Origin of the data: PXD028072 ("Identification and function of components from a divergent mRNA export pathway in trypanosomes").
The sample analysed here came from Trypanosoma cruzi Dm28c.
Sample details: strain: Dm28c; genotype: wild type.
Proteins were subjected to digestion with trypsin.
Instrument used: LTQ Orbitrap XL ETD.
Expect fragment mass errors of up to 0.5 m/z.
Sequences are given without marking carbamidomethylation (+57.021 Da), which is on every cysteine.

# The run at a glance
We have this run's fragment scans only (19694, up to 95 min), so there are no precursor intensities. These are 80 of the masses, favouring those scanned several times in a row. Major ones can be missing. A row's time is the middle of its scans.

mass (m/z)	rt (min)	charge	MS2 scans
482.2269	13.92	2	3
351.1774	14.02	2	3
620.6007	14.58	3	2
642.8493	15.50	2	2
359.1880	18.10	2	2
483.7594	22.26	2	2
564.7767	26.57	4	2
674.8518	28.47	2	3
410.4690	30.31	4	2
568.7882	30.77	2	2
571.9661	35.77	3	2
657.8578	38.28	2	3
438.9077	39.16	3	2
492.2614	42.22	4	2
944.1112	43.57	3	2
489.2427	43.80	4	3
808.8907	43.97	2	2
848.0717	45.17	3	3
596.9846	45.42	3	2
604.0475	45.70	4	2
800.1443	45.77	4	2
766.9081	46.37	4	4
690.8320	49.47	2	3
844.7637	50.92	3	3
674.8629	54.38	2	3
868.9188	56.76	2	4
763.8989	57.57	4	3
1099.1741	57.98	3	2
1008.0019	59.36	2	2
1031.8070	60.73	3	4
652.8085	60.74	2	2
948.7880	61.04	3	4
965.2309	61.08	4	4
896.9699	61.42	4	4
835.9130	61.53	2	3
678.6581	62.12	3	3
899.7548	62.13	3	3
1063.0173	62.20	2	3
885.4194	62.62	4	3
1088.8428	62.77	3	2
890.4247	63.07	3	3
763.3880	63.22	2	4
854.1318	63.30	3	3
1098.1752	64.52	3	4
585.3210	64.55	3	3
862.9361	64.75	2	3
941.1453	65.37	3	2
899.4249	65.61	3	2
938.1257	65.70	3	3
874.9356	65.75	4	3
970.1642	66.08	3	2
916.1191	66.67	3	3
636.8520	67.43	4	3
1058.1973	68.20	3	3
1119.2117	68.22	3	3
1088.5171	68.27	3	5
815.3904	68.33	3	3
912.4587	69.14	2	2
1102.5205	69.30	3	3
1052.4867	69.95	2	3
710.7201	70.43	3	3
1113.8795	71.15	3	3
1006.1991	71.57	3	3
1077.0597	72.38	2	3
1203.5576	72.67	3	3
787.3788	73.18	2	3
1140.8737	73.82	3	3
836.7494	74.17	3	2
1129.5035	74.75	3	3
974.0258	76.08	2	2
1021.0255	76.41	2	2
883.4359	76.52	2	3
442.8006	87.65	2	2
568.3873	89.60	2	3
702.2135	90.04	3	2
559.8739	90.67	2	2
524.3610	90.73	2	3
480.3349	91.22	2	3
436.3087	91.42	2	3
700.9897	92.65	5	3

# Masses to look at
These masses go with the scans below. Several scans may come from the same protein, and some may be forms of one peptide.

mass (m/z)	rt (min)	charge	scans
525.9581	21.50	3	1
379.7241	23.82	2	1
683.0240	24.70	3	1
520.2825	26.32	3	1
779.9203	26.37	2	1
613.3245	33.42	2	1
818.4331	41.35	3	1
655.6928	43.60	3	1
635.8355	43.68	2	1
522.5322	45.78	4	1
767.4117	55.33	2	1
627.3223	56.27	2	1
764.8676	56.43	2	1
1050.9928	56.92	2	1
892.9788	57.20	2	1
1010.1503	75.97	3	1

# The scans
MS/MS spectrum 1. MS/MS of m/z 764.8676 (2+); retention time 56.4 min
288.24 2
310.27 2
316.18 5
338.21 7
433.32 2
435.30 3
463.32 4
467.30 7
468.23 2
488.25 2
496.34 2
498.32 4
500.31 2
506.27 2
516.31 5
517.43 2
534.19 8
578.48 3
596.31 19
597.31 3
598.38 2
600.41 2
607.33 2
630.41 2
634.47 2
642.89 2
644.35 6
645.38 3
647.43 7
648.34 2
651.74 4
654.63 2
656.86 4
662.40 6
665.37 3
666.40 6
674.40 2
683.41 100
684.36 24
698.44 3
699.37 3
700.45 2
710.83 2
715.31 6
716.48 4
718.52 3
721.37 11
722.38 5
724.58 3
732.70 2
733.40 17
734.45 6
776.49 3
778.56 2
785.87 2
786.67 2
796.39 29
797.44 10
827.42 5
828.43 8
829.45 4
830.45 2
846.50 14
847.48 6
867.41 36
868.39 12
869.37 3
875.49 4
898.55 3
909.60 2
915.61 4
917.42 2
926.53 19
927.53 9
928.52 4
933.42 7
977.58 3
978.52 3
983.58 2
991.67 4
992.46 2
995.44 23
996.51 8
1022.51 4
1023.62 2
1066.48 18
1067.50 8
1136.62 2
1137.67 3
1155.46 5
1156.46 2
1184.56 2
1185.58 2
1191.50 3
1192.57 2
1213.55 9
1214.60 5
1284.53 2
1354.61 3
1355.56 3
Peak assignments:
338.21 → y2
467.30 → y3
596.31 → y4
683.41 → y5
796.39 → y6
867.41 → y7
995.44 → y8
498.32 → y8++
1066.48 → y9
1213.55 → y10
656.86 → y11++
316.18 → b3
463.32 → b4
534.19 → b5
662.40 → b6
733.40 → b7
846.50 → b8
933.42 → b9
1191.50 → b11
1354.61 → b12
665.37 → y5-H2O
977.58 → y8-H2O
978.52 → y8-NH3
516.31 → b5-H2O
644.35 → b6-H2O
715.31 → b7-H2O
828.43 → b8-H2O
435.30 → a4
468.23 → y3 isotope
517.43 → b5-H2O isotope
597.31 → y4 isotope
684.36 → y5 isotope
734.45 → b7 isotope
797.44 → y6 isotope
847.48 → b8 isotope
868.39 → y7 isotope
996.51 → y8 isotope
1067.50 → y9 isotope
1192.57 → b11 isotope
1214.60 → y10 isotope
1355.56 → b12 isotope
Peptide: TDVFAQALSEEYR
Estimated confidence: 0.99
Alternatives: none in contention
Protein: Cytoskeleton-associated protein CAP5.5 (TCDM_05540, V5DES7)

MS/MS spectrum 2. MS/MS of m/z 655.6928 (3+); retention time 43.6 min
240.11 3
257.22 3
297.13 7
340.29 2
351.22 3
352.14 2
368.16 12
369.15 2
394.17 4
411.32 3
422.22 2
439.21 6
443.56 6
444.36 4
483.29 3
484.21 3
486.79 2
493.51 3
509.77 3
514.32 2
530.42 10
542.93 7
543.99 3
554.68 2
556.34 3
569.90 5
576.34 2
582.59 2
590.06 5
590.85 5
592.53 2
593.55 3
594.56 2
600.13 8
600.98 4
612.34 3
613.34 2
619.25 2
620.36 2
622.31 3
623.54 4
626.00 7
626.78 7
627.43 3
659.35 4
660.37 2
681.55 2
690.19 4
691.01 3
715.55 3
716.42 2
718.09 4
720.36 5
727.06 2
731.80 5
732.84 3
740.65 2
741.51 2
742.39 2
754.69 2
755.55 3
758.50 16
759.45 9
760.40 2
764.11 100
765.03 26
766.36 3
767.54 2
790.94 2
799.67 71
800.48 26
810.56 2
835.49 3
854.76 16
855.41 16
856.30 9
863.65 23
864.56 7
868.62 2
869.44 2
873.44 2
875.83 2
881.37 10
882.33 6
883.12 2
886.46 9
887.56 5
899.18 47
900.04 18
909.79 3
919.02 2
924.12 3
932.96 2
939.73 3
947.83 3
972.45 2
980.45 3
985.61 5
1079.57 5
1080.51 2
Peak assignments:
530.42 → y5
659.35 → y6
758.50 → y7
886.46 → y8
985.61 → y9
764.11 → y14++
799.67 → y15++
863.65 → y16++
899.18 → y17++
240.11 → b3
368.16 → b4
439.21 → b5
766.36 → b8
881.37 → b9
980.45 → b10
1079.57 → b11
422.22 → b5-NH3
854.76 → y16-H2O++ or y16-NH3++
369.15 → b4 isotope
660.37 → y6 isotope
759.45 → y7 isotope
882.33 → b9 isotope
887.56 → y8 isotope
1080.51 → b11 isotope
Peptide: APAQAPTEDVVKVEGVVQK
Estimated confidence: 0.99
Alternatives: none in contention
Protein: Cytoskeleton-associated protein CAP5.5 (TCDM_05540, V5DES7)

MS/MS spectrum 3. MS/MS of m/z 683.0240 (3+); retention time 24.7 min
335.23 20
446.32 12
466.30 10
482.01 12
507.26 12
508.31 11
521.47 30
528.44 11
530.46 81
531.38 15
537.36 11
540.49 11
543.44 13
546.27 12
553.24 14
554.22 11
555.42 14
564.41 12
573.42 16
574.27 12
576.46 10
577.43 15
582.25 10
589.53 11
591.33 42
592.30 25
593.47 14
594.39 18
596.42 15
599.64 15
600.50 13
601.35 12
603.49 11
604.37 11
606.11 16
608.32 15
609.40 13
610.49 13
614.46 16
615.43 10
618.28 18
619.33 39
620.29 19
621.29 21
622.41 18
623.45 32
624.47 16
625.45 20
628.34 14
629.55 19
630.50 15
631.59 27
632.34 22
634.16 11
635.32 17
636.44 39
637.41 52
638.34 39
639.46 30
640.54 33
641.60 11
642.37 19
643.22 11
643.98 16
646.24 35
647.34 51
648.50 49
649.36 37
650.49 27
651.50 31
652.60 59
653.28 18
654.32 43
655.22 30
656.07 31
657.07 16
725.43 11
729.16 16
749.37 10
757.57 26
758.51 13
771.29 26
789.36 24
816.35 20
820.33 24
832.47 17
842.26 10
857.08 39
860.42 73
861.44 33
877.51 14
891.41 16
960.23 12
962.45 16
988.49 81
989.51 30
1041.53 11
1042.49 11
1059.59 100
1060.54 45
Peak assignments:
335.23 → y3
507.26 → y5
635.32 → y6
749.37 → y7
820.33 → y8
891.41 → y9
962.45 → y10
482.01 → y10++
1059.59 → y11
530.46 → y11++
594.39 → y12++
729.16 → y15++
646.24 → y19+++
591.33 → b5
789.36 → b7
860.42 → b8
988.49 → b9
543.44 → b10++
614.46 → b12++
857.08 → b17++
861.44 → b8 isotope
989.51 → b9 isotope
1060.54 → y11 isotope
Peptide: [Gln->pyro-Glu]-QPRPEPTAKPAAANKGDTSK
Estimated confidence: 0.99
Alternatives: none in contention
Protein: Cytoskeleton-associated protein CAP5.5 (TCDM_05540, V5DES7)

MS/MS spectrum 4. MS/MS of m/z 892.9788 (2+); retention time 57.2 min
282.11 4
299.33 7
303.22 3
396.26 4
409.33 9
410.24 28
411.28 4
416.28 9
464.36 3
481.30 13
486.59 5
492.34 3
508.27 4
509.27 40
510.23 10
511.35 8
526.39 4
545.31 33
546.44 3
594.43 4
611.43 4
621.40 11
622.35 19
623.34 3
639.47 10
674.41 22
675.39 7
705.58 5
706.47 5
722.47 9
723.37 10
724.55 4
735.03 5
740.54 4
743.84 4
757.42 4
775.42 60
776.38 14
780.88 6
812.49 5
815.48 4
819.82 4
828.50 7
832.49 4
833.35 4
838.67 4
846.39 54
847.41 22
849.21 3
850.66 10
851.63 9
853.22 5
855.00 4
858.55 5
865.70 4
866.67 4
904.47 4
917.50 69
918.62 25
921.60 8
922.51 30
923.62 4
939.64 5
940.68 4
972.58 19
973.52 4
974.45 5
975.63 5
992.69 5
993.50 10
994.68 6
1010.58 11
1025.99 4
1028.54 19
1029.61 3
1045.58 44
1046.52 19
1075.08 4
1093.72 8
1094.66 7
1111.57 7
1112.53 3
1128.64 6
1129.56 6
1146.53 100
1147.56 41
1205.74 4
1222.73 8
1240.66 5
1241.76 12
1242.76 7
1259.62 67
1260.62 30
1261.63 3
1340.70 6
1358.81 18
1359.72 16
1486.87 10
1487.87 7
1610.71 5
Peak assignments:
303.22 → y2
416.28 → y3
545.31 → y4
674.41 → y5
775.42 → y6
846.39 → y7
917.50 → y8
1045.58 → y9
1146.53 → y10
1259.62 → y11
1358.81 → y12
1486.87 → y13
299.33 → b3
526.39 → b5
639.47 → b6
740.54 → b7
939.64 → b9
1010.58 → b10
1111.57 → b11
1240.66 → b12
1610.71 → b15
757.42 → y6-H2O
828.50 → y7-H2O
1028.54 → y9-NH3
1128.64 → y10-H2O
1241.76 → y11-H2O
1340.70 → y12-H2O
282.11 → b3-NH3
409.33 → b4-H2O
410.24 → b4-NH3
508.27 → b5-H2O
509.27 → b5-NH3
621.40 → b6-H2O
622.35 → b6-NH3
722.47 → b7-H2O
723.37 → b7-NH3
921.60 → b9-H2O
922.51 → b9-NH3
993.50 → b10-NH3
1093.72 → b11-H2O
1222.73 → b12-H2O
611.43 → a6
411.28 → b4-NH3 isotope
510.23 → b5-NH3 isotope
546.44 → y4 isotope
623.34 → b6-NH3 isotope
675.39 → y5 isotope
724.55 → b7-NH3 isotope
776.38 → y6 isotope
847.41 → y7 isotope
918.62 → y8 isotope
923.62 → b9-NH3 isotope
994.68 → b10-NH3 isotope
1029.61 → y9-NH3 isotope
1046.52 → y9 isotope
1112.53 → b11 isotope
1147.56 → y10 isotope
1242.76 → y11-H2O isotope
1260.62 → y11 isotope
1359.72 → y12 isotope
1487.87 → y13 isotope
Peptide: QGLQVLTQAATEELQR
Estimated confidence: 0.99
Alternatives: none in contention
Protein: Cytoskeleton-associated protein CAP5.5 (TCDM_05540, V5DES7)

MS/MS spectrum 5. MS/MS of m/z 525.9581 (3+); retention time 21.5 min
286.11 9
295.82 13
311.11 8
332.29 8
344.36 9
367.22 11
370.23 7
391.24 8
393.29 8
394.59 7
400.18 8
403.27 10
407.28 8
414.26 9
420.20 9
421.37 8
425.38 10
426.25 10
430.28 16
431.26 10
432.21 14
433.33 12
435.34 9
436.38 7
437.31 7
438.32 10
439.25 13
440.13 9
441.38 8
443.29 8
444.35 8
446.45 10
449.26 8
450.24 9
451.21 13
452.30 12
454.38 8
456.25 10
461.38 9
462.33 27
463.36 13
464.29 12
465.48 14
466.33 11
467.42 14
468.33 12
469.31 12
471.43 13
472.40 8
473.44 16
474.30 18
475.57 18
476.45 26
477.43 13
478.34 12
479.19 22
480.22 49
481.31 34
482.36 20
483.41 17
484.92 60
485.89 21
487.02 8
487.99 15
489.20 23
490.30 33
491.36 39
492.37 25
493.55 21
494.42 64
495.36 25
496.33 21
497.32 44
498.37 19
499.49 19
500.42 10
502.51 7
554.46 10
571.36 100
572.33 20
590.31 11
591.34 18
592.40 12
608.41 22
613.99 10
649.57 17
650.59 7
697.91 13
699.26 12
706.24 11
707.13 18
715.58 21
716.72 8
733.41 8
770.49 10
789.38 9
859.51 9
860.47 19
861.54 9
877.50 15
Peak assignments:
332.29 → y3
403.27 → y4
474.30 → y5
571.36 → y6
770.49 → y8
484.92 → y10++
479.19 → b4
608.41 → b5
877.50 → b8
494.42 → b9-H2O++
715.58 → b14++ or y14-H2O++
572.33 → y6 isotope
Peptide: QPRPEPTAKPAAANK
Estimated confidence: 0.99
Alternatives: none in contention
Protein: Cytoskeleton-associated protein CAP5.5 (TCDM_05540, V5DES7)

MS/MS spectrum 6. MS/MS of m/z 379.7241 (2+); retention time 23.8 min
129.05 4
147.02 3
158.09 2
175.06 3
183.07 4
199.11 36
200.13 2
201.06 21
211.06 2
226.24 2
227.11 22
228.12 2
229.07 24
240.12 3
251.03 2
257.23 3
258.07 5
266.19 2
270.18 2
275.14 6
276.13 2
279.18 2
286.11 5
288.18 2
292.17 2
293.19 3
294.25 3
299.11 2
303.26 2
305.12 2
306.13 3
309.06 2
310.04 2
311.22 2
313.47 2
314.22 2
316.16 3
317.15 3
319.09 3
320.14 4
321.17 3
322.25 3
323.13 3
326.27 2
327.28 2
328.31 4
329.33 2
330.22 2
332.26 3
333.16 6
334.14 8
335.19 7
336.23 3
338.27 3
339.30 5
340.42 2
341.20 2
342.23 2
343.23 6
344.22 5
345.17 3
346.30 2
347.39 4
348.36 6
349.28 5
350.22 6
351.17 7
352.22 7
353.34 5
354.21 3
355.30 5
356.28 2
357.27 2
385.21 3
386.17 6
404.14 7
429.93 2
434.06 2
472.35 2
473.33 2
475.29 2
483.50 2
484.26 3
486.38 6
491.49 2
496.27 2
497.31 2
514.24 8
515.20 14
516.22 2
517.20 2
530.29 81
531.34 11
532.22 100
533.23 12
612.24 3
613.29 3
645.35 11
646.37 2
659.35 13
Peak assignments:
147.02 → y1
275.14 → y2
473.33 → y4
530.29 → y5
659.35 → y6
229.07 → b2
286.11 → b3
385.21 → b4
484.26 → b5
612.24 → b6
201.06 → a2
531.34 → y5 isotope
Peptide: VEGVVQK
Estimated confidence: 0.80
Alternatives: none in contention
Protein: Cytoskeleton-associated protein CAP5.5 (TCDM_05540, V5DES7), if the peptide is right

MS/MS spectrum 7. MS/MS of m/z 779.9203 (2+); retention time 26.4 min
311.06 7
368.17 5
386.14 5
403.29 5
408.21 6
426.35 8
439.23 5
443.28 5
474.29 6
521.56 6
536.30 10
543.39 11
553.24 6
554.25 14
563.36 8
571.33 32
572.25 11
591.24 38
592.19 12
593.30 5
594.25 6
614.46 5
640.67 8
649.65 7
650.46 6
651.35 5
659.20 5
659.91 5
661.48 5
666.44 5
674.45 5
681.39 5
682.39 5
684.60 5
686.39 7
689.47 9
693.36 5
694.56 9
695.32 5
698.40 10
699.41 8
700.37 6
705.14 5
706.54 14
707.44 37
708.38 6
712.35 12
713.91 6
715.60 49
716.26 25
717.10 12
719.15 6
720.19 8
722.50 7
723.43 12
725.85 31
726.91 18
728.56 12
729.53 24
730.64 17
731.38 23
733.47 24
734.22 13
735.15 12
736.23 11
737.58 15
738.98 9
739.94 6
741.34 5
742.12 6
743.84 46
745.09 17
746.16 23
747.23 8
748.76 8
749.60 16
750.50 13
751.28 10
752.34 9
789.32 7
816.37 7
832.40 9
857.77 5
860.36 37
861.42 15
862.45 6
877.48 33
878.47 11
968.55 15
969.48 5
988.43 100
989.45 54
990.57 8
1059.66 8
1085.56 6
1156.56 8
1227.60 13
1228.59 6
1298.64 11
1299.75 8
Relative to scan 5, the neutral mass is about 17.03 Da lighter. Shared peaks include scan 5's y4, y5 and y6. Moved by the same mass: scan 5's b5 to 591.24, b8 to 860.36.
Peak assignments:
403.29 → y4
474.29 → y5
571.33 → y6
699.41 → y7
968.55 → y10
591.24 → b5
789.32 → b7
860.36 → b8
988.43 → b9
1085.56 → b10
543.39 → b10++
1156.56 → b11
1227.60 → b12
1298.64 → b13
553.24 → y6-H2O
554.25 → y6-NH3
681.39 → y7-H2O
682.39 → y7-NH3
715.60 → y14-H2O++
832.40 → a8
572.25 → y6 isotope
592.19 → b5 isotope
861.42 → b8 isotope
969.48 → y10 isotope
989.45 → b9 isotope
1228.59 → b12 isotope
1299.75 → b13 isotope
Peptide: [Gln->pyro-Glu]-QPRPEPTAKPAAANK
Estimated confidence: 0.99
Alternatives: none in contention
Protein: Cytoskeleton-associated protein CAP5.5 (TCDM_05540, V5DES7)

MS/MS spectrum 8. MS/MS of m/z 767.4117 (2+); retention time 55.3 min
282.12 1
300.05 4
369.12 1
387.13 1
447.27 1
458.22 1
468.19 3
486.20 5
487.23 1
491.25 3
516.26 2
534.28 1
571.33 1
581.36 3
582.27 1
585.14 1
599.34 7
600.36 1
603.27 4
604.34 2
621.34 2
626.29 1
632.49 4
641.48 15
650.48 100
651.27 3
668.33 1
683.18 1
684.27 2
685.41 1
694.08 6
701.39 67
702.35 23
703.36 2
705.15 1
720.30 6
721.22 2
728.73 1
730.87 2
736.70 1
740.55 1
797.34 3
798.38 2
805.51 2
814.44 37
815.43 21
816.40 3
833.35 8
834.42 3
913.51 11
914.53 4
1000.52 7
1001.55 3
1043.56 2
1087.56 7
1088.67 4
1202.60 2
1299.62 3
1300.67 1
Peak assignments:
491.25 → y5
701.39 → y7
814.44 → y8
913.51 → y9
1000.52 → y10
1087.56 → y11
1299.62 → y13
650.48 → y13++
720.30 → b7
833.35 → b8
684.27 → y7-NH3
797.34 → y8-NH3
641.48 → y13-H2O++
603.27 → b6-H2O
685.41 → y7-NH3 isotope
702.35 → y7 isotope
721.22 → b7 isotope
798.38 → y8-NH3 isotope
815.43 → y8 isotope
834.42 → b8 isotope
914.53 → y9 isotope
1001.55 → y10 isotope
1088.67 → y11 isotope
1300.67 → y13 isotope
Peptide: FSPDSSVIPLGSSIK
Estimated confidence: 0.99
Alternatives: none in contention
Protein: Cytoskeleton-associated protein CAP5.5 (TCDM_05540, V5DES7)

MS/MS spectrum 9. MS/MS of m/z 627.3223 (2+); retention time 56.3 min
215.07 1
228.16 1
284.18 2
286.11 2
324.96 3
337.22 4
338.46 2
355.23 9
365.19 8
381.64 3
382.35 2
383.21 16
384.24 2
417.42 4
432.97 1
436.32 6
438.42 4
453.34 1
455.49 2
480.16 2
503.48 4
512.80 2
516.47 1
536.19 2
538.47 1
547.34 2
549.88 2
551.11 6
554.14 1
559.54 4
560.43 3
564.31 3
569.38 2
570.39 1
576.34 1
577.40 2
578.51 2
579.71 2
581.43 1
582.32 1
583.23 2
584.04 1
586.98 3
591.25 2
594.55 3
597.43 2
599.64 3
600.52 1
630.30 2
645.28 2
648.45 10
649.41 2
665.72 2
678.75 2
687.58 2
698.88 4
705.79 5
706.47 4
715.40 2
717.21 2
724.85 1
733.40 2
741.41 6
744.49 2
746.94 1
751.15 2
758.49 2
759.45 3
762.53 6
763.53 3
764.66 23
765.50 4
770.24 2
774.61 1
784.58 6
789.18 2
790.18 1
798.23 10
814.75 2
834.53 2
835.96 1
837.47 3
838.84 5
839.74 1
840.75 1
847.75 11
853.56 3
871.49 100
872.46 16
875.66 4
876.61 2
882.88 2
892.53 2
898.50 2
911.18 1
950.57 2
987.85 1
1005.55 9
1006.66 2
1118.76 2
Peak assignments:
417.42 → y3
871.49 → y7
436.32 → y7++
284.18 → b3
383.21 → b4
837.47 → b8
286.11 → y2-H2O
853.56 → y7-H2O
365.19 → b4-H2O
355.23 → a4
384.24 → b4 isotope
872.46 → y7 isotope
Peptide: [Gln->pyro-Glu]-QATVPEEVLER
Estimated confidence: 0.99
Alternatives: none in contention
Protein: Cytoskeleton-associated protein CAP5.5 (TCDM_05540, V5DES7)

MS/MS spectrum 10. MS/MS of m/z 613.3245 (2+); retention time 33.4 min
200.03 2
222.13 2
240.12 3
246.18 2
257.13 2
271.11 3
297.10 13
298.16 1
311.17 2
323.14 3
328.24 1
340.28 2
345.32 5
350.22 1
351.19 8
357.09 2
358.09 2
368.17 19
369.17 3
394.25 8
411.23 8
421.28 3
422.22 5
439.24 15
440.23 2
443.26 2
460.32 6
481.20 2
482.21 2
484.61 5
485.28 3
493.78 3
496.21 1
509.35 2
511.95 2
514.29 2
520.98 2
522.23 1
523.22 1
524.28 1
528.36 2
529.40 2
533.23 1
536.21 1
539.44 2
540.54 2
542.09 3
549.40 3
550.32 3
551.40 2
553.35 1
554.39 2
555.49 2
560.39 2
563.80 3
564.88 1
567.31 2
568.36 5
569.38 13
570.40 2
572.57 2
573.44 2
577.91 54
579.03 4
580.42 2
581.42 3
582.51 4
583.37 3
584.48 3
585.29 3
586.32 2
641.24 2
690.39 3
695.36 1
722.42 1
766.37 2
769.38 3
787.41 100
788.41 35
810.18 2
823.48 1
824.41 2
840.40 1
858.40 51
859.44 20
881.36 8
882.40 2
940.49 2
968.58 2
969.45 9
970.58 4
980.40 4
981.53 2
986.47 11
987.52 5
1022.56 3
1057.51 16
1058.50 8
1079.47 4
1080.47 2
Compared with scan 2, the neutral mass is about 739.42 Da lighter. Recurring here: scan 2's b3, b4, b5, b8, b9, b10 and b11. Shifted by that mass, divided by the ion's charge: scan 2's y14++ to 394.25 (y7++ here).
Peak assignments:
345.32 → y3
460.32 → y4
690.39 → y6
787.41 → y7
394.25 → y7++
858.40 → y8
986.47 → y9
1057.51 → y10
577.91 → y11++
240.12 → b3
368.17 → b4
439.24 → b5
766.37 → b8
881.36 → b9
980.40 → b10
1079.47 → b11
769.38 → y7-H2O
969.45 → y9-NH3
351.19 → b4-NH3
422.22 → b5-NH3
411.23 → a5
369.17 → b4 isotope
440.23 → b5 isotope
788.41 → y7 isotope
859.44 → y8 isotope
882.40 → b9 isotope
970.58 → y9-NH3 isotope
981.53 → b10 isotope
987.52 → y9 isotope
1058.50 → y10 isotope
1080.47 → b11 isotope
Peptide: APAQAPTEDVVK
Estimated confidence: 0.99
Alternatives: none in contention
Protein: Cytoskeleton-associated protein CAP5.5 (TCDM_05540, V5DES7)

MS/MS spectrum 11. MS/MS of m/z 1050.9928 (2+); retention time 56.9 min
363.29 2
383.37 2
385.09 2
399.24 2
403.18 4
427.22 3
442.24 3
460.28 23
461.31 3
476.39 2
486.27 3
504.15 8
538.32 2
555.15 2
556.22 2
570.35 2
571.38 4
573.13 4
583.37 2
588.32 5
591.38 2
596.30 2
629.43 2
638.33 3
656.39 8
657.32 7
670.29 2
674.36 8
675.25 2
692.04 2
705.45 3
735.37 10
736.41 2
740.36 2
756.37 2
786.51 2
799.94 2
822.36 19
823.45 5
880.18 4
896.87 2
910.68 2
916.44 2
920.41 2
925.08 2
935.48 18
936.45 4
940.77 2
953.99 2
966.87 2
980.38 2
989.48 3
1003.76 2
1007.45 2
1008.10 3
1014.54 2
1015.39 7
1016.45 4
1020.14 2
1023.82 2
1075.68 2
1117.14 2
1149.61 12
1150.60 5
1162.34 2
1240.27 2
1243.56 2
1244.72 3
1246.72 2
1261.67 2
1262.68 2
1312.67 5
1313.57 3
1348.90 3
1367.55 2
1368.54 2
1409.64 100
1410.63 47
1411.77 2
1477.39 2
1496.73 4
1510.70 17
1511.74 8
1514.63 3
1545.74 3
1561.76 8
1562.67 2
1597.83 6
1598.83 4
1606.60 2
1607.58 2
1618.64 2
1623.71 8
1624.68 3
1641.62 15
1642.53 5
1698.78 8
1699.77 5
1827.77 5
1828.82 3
Peak assignments:
460.28 → y4
588.32 → y5
735.37 → y6
822.36 → y7
935.48 → y8
1149.61 → y10
1312.67 → y11
1409.64 → y12
705.45 → y12++
1510.70 → y13
1597.83 → y14
1698.78 → y15
1827.77 → y16
403.18 → b3
504.15 → b4
1641.62 → b14
442.24 → y4-H2O
486.27 → b4-H2O
573.13 → b5-H2O
674.36 → b6-H2O
1261.67 → b11-H2O
1623.71 → b14-H2O
461.31 → y4 isotope
736.41 → y6 isotope
823.45 → y7 isotope
936.45 → y8 isotope
1150.60 → y10 isotope
1262.68 → b11-H2O isotope
1313.57 → y11 isotope
1410.63 → y12 isotope
1511.74 → y13 isotope
1598.83 → y14 isotope
1642.53 → b14 isotope
1699.77 → y15 isotope
1828.82 → y16 isotope
Peptide: CIETSTPYVDLSFQPSEK
Estimated confidence: 0.99
Alternatives: none in contention
Protein: Cytoskeleton-associated protein CAP5.5 (TCDM_05540, V5DES7)

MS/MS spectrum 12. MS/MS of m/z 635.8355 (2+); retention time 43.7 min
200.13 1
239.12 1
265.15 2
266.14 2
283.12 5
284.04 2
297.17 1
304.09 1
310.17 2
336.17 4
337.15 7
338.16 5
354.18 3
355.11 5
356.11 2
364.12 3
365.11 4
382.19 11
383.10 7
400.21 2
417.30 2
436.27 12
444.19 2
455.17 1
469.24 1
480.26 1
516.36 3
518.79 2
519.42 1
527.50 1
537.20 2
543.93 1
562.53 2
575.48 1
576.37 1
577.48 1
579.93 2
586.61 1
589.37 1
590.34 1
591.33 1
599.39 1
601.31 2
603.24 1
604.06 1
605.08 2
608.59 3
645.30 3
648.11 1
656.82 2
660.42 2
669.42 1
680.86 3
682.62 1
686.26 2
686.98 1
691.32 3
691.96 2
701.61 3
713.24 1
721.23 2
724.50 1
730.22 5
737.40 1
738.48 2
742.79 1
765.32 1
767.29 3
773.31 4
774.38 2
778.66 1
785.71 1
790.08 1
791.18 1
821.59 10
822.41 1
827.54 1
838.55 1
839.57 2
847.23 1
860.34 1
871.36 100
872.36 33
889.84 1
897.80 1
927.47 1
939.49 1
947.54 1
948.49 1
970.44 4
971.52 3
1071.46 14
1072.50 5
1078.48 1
Relative to scan 9, this peptide measures about 17.03 Da heavier. Shared peaks include that scan's y3, y7 and y7++.
Peak assignments:
417.30 → y3
516.36 → y4
645.30 → y5
871.36 → y7
436.27 → y7++
970.44 → y8
1071.46 → y9
283.12 → b3-H2O
382.19 → b4-H2O
872.36 → y7 isotope
971.52 → y8 isotope
1072.50 → y9 isotope
Peptide: QATVPEEVLER
Estimated confidence: 0.99
Alternatives: none in contention
Protein: Cytoskeleton-associated protein CAP5.5 (TCDM_05540, V5DES7)

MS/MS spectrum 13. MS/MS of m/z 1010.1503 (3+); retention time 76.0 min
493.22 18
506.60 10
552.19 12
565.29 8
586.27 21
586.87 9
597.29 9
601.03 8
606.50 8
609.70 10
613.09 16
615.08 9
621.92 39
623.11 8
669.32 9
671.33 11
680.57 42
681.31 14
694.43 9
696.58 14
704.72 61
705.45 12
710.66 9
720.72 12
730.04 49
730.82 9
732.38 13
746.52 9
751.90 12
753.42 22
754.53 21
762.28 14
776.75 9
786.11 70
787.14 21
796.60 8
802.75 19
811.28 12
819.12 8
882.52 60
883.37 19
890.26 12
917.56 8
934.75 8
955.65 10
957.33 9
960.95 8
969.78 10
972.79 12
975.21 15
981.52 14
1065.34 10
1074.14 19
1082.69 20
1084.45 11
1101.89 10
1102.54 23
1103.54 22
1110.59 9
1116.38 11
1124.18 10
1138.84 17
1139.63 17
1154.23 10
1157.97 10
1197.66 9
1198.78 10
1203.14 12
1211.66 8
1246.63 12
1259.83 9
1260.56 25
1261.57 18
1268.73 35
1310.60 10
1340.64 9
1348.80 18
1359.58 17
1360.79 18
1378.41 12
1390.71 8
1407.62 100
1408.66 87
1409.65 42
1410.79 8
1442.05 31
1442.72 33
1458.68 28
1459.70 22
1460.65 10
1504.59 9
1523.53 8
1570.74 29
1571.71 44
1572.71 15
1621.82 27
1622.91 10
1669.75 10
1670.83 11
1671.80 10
Peak assignments:
493.22 → y4
606.50 → y5
753.42 → y6
882.52 → y7
981.52 → y8
1082.69 → y9
1197.66 → y10
1310.60 → y11
1407.62 → y12
704.72 → y12++
1570.74 → y13
786.11 → y13++
1669.75 → y14
732.38 → b6
890.26 → b8
1102.54 → b10
1260.56 → b12
1359.58 → b13
680.57 → b13++
1458.68 → b14
730.04 → b14++
1621.82 → b15
1074.14 → b20++
1138.84 → b21++
1268.73 → b23++
1348.80 → b24++
1442.05 → b26++
1390.71 → y12-NH3
1084.45 → b10-H2O
883.37 → y7 isotope
1261.57 → b12 isotope
1408.66 → y12 isotope
1459.70 → b14 isotope
1622.91 → b15 isotope
1670.83 → y14 isotope
Peptide: KDEEDDSAIVSAVVYPLDTVEFLCGEK
Estimated confidence: 0.99
Alternatives: none in contention
Protein: Cytoskeleton-associated protein CAP5.5 (TCDM_05540, V5DES7)

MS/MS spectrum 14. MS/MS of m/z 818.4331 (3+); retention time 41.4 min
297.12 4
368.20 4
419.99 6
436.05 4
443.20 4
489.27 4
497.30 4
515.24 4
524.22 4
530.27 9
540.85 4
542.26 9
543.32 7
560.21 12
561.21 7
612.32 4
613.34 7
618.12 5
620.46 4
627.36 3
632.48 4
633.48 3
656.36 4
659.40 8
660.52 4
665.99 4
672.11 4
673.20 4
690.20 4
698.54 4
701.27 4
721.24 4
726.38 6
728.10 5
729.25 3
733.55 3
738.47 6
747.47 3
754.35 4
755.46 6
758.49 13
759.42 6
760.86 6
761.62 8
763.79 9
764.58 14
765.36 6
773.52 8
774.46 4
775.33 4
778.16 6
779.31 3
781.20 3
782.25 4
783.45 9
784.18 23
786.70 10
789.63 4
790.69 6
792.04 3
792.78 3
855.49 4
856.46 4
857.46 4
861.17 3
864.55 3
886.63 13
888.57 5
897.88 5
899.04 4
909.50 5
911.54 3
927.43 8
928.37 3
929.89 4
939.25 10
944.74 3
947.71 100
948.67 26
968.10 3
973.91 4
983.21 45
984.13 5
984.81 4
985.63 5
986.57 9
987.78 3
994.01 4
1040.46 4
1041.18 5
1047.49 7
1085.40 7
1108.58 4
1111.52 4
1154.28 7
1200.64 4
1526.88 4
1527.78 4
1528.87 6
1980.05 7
Relative to scan 2, this peptide measures about 488.22 Da heavier. Shared peaks include scan 2's y5, y6, y7, y8, y9 and y14++. Moved by the same mass: scan 2's b4 to 856.46 (b9 here), b5 to 927.43 (b10 here).
Peak assignments:
530.27 → y5
659.40 → y6
758.49 → y7
886.63 → y8
985.63 → y9
1526.88 → y14
763.79 → y14++
947.71 → y18++
983.21 → y19++
489.27 → b5
560.21 → b6
856.46 → b9
927.43 → b10
784.18 → b16++
1154.28 → b23++
542.26 → b6-H2O
909.50 → b10-H2O
660.52 → y6 isotope
759.42 → y7 isotope
928.37 → b10 isotope
1527.78 → y14 isotope
Peptide: GDTSKAPAQAPTEDVVKVEGVVQK
Estimated confidence: 0.99
Alternatives: none in contention
Protein: Cytoskeleton-associated protein CAP5.5 (TCDM_05540, V5DES7)

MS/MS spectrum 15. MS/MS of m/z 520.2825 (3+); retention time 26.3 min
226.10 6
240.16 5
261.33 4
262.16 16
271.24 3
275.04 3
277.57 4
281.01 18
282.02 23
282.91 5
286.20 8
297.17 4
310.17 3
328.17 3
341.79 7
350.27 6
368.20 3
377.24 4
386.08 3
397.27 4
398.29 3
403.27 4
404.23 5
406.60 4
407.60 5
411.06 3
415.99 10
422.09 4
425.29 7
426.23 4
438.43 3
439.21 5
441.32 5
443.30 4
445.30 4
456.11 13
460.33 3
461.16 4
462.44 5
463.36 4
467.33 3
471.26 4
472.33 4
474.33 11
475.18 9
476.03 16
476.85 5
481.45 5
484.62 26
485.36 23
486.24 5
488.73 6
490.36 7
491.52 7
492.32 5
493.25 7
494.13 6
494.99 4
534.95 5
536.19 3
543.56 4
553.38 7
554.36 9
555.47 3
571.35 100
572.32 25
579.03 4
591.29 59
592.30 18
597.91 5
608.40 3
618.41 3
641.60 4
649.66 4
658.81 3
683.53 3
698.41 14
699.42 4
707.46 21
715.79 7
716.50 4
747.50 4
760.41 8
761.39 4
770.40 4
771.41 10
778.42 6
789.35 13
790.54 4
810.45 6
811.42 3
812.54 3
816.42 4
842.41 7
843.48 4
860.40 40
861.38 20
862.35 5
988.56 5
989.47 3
Same neutral mass as scan 7, in a different charge state and at about the same time. Recurring here: scan 7's b5, b7, b8, b9, y4, y5 and y6.
Peak assignments:
403.27 → y4
474.33 → y5
571.35 → y6
286.20 → y6++
770.40 → y8
484.62 → y10++
591.29 → b5
789.35 → b7
860.40 → b8
988.56 → b9
554.36 → y6-NH3
771.41 → b7-H2O
555.47 → y6-NH3 isotope
572.32 → y6 isotope
592.30 → b5 isotope
790.54 → b7 isotope
861.38 → b8 isotope
989.47 → b9 isotope
Peptide: [Gln->pyro-Glu]-QPRPEPTAKPAAANK
Estimated confidence: 0.99
Alternatives: none in contention
Protein: Cytoskeleton-associated protein CAP5.5 (TCDM_05540, V5DES7)

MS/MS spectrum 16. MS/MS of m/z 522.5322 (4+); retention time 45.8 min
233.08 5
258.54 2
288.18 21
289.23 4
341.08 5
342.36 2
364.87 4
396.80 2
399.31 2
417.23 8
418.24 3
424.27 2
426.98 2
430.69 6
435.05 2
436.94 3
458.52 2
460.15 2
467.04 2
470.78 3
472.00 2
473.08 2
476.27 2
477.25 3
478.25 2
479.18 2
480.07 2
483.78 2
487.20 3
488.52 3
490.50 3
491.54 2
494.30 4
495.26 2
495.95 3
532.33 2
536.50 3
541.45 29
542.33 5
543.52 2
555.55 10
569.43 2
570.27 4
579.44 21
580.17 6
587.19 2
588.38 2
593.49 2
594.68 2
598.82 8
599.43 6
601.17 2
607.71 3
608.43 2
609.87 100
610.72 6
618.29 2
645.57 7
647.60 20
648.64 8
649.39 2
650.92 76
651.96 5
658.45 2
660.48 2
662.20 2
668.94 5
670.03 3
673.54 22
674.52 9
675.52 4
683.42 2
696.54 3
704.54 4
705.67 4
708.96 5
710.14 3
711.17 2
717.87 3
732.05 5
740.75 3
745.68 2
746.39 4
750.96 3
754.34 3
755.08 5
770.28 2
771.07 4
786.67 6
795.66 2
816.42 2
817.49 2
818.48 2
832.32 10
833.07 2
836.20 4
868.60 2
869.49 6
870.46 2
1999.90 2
Peak assignments:
288.18 → y2
417.23 → y3
587.19 → y5
868.60 → y8
541.45 → y10++
598.82 → y11++
832.32 → y15++
555.55 → y15+++
609.87 → y16+++
647.60 → y17+++
580.17 → b4
750.96 → b13++
786.67 → b14++
836.20 → b15++
399.31 → y3-H2O
570.27 → y5-NH3
233.08 → a2
Peptide: M[Oxidation]LYRPDVDGRPIAAVEIR
Estimated confidence: 0.99
Alternatives: none in contention
Protein: Cytoskeleton-associated protein CAP5.5 (TCDM_05540, V5DES7)

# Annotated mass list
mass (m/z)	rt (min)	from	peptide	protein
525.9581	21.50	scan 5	QPRPEPTAKPAAANK	Cytoskeleton-associated protein CAP5.5 (V5DES7)
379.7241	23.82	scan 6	VEGVVQK (uncertain)	Cytoskeleton-associated protein CAP5.5 (V5DES7), if the peptide is right
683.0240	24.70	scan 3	[Gln->pyro-Glu]-QPRPEPTAKPAAANKGDTSK	Cytoskeleton-associated protein CAP5.5 (V5DES7)
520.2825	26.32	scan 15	[Gln->pyro-Glu]-QPRPEPTAKPAAANK	Cytoskeleton-associated protein CAP5.5 (V5DES7)
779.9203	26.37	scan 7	[Gln->pyro-Glu]-QPRPEPTAKPAAANK	Cytoskeleton-associated protein CAP5.5 (V5DES7)
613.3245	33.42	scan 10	APAQAPTEDVVK	Cytoskeleton-associated protein CAP5.5 (V5DES7)
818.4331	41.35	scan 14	GDTSKAPAQAPTEDVVKVEGVVQK	Cytoskeleton-associated protein CAP5.5 (V5DES7)
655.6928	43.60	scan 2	APAQAPTEDVVKVEGVVQK	Cytoskeleton-associated protein CAP5.5 (V5DES7)
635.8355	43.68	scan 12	QATVPEEVLER	Cytoskeleton-associated protein CAP5.5 (V5DES7)
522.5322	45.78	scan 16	M[Oxidation]LYRPDVDGRPIAAVEIR	Cytoskeleton-associated protein CAP5.5 (V5DES7)
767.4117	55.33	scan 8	FSPDSSVIPLGSSIK	Cytoskeleton-associated protein CAP5.5 (V5DES7)
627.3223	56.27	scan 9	[Gln->pyro-Glu]-QATVPEEVLER	Cytoskeleton-associated protein CAP5.5 (V5DES7)
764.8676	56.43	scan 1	TDVFAQALSEEYR	Cytoskeleton-associated protein CAP5.5 (V5DES7)
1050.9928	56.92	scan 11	CIETSTPYVDLSFQPSEK	Cytoskeleton-associated protein CAP5.5 (V5DES7)
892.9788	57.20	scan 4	QGLQVLTQAATEELQR	Cytoskeleton-associated protein CAP5.5 (V5DES7)
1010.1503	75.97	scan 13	KDEEDDSAIVSAVVYPLDTVEFLCGEK	Cytoskeleton-associated protein CAP5.5 (V5DES7)

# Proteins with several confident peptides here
- Scans 1, 2, 3, 4, 5, 7, 8, 9, 10, 11, 12, 13, 14, 15 and 16: 12 peptides of Cytoskeleton-associated protein CAP5.5 (TCDM_05540, V5DES7). These scans cover residues 10-59, 119-160, 165-193 and 211-246 of its 792 residues. Scan 6 may belong here too.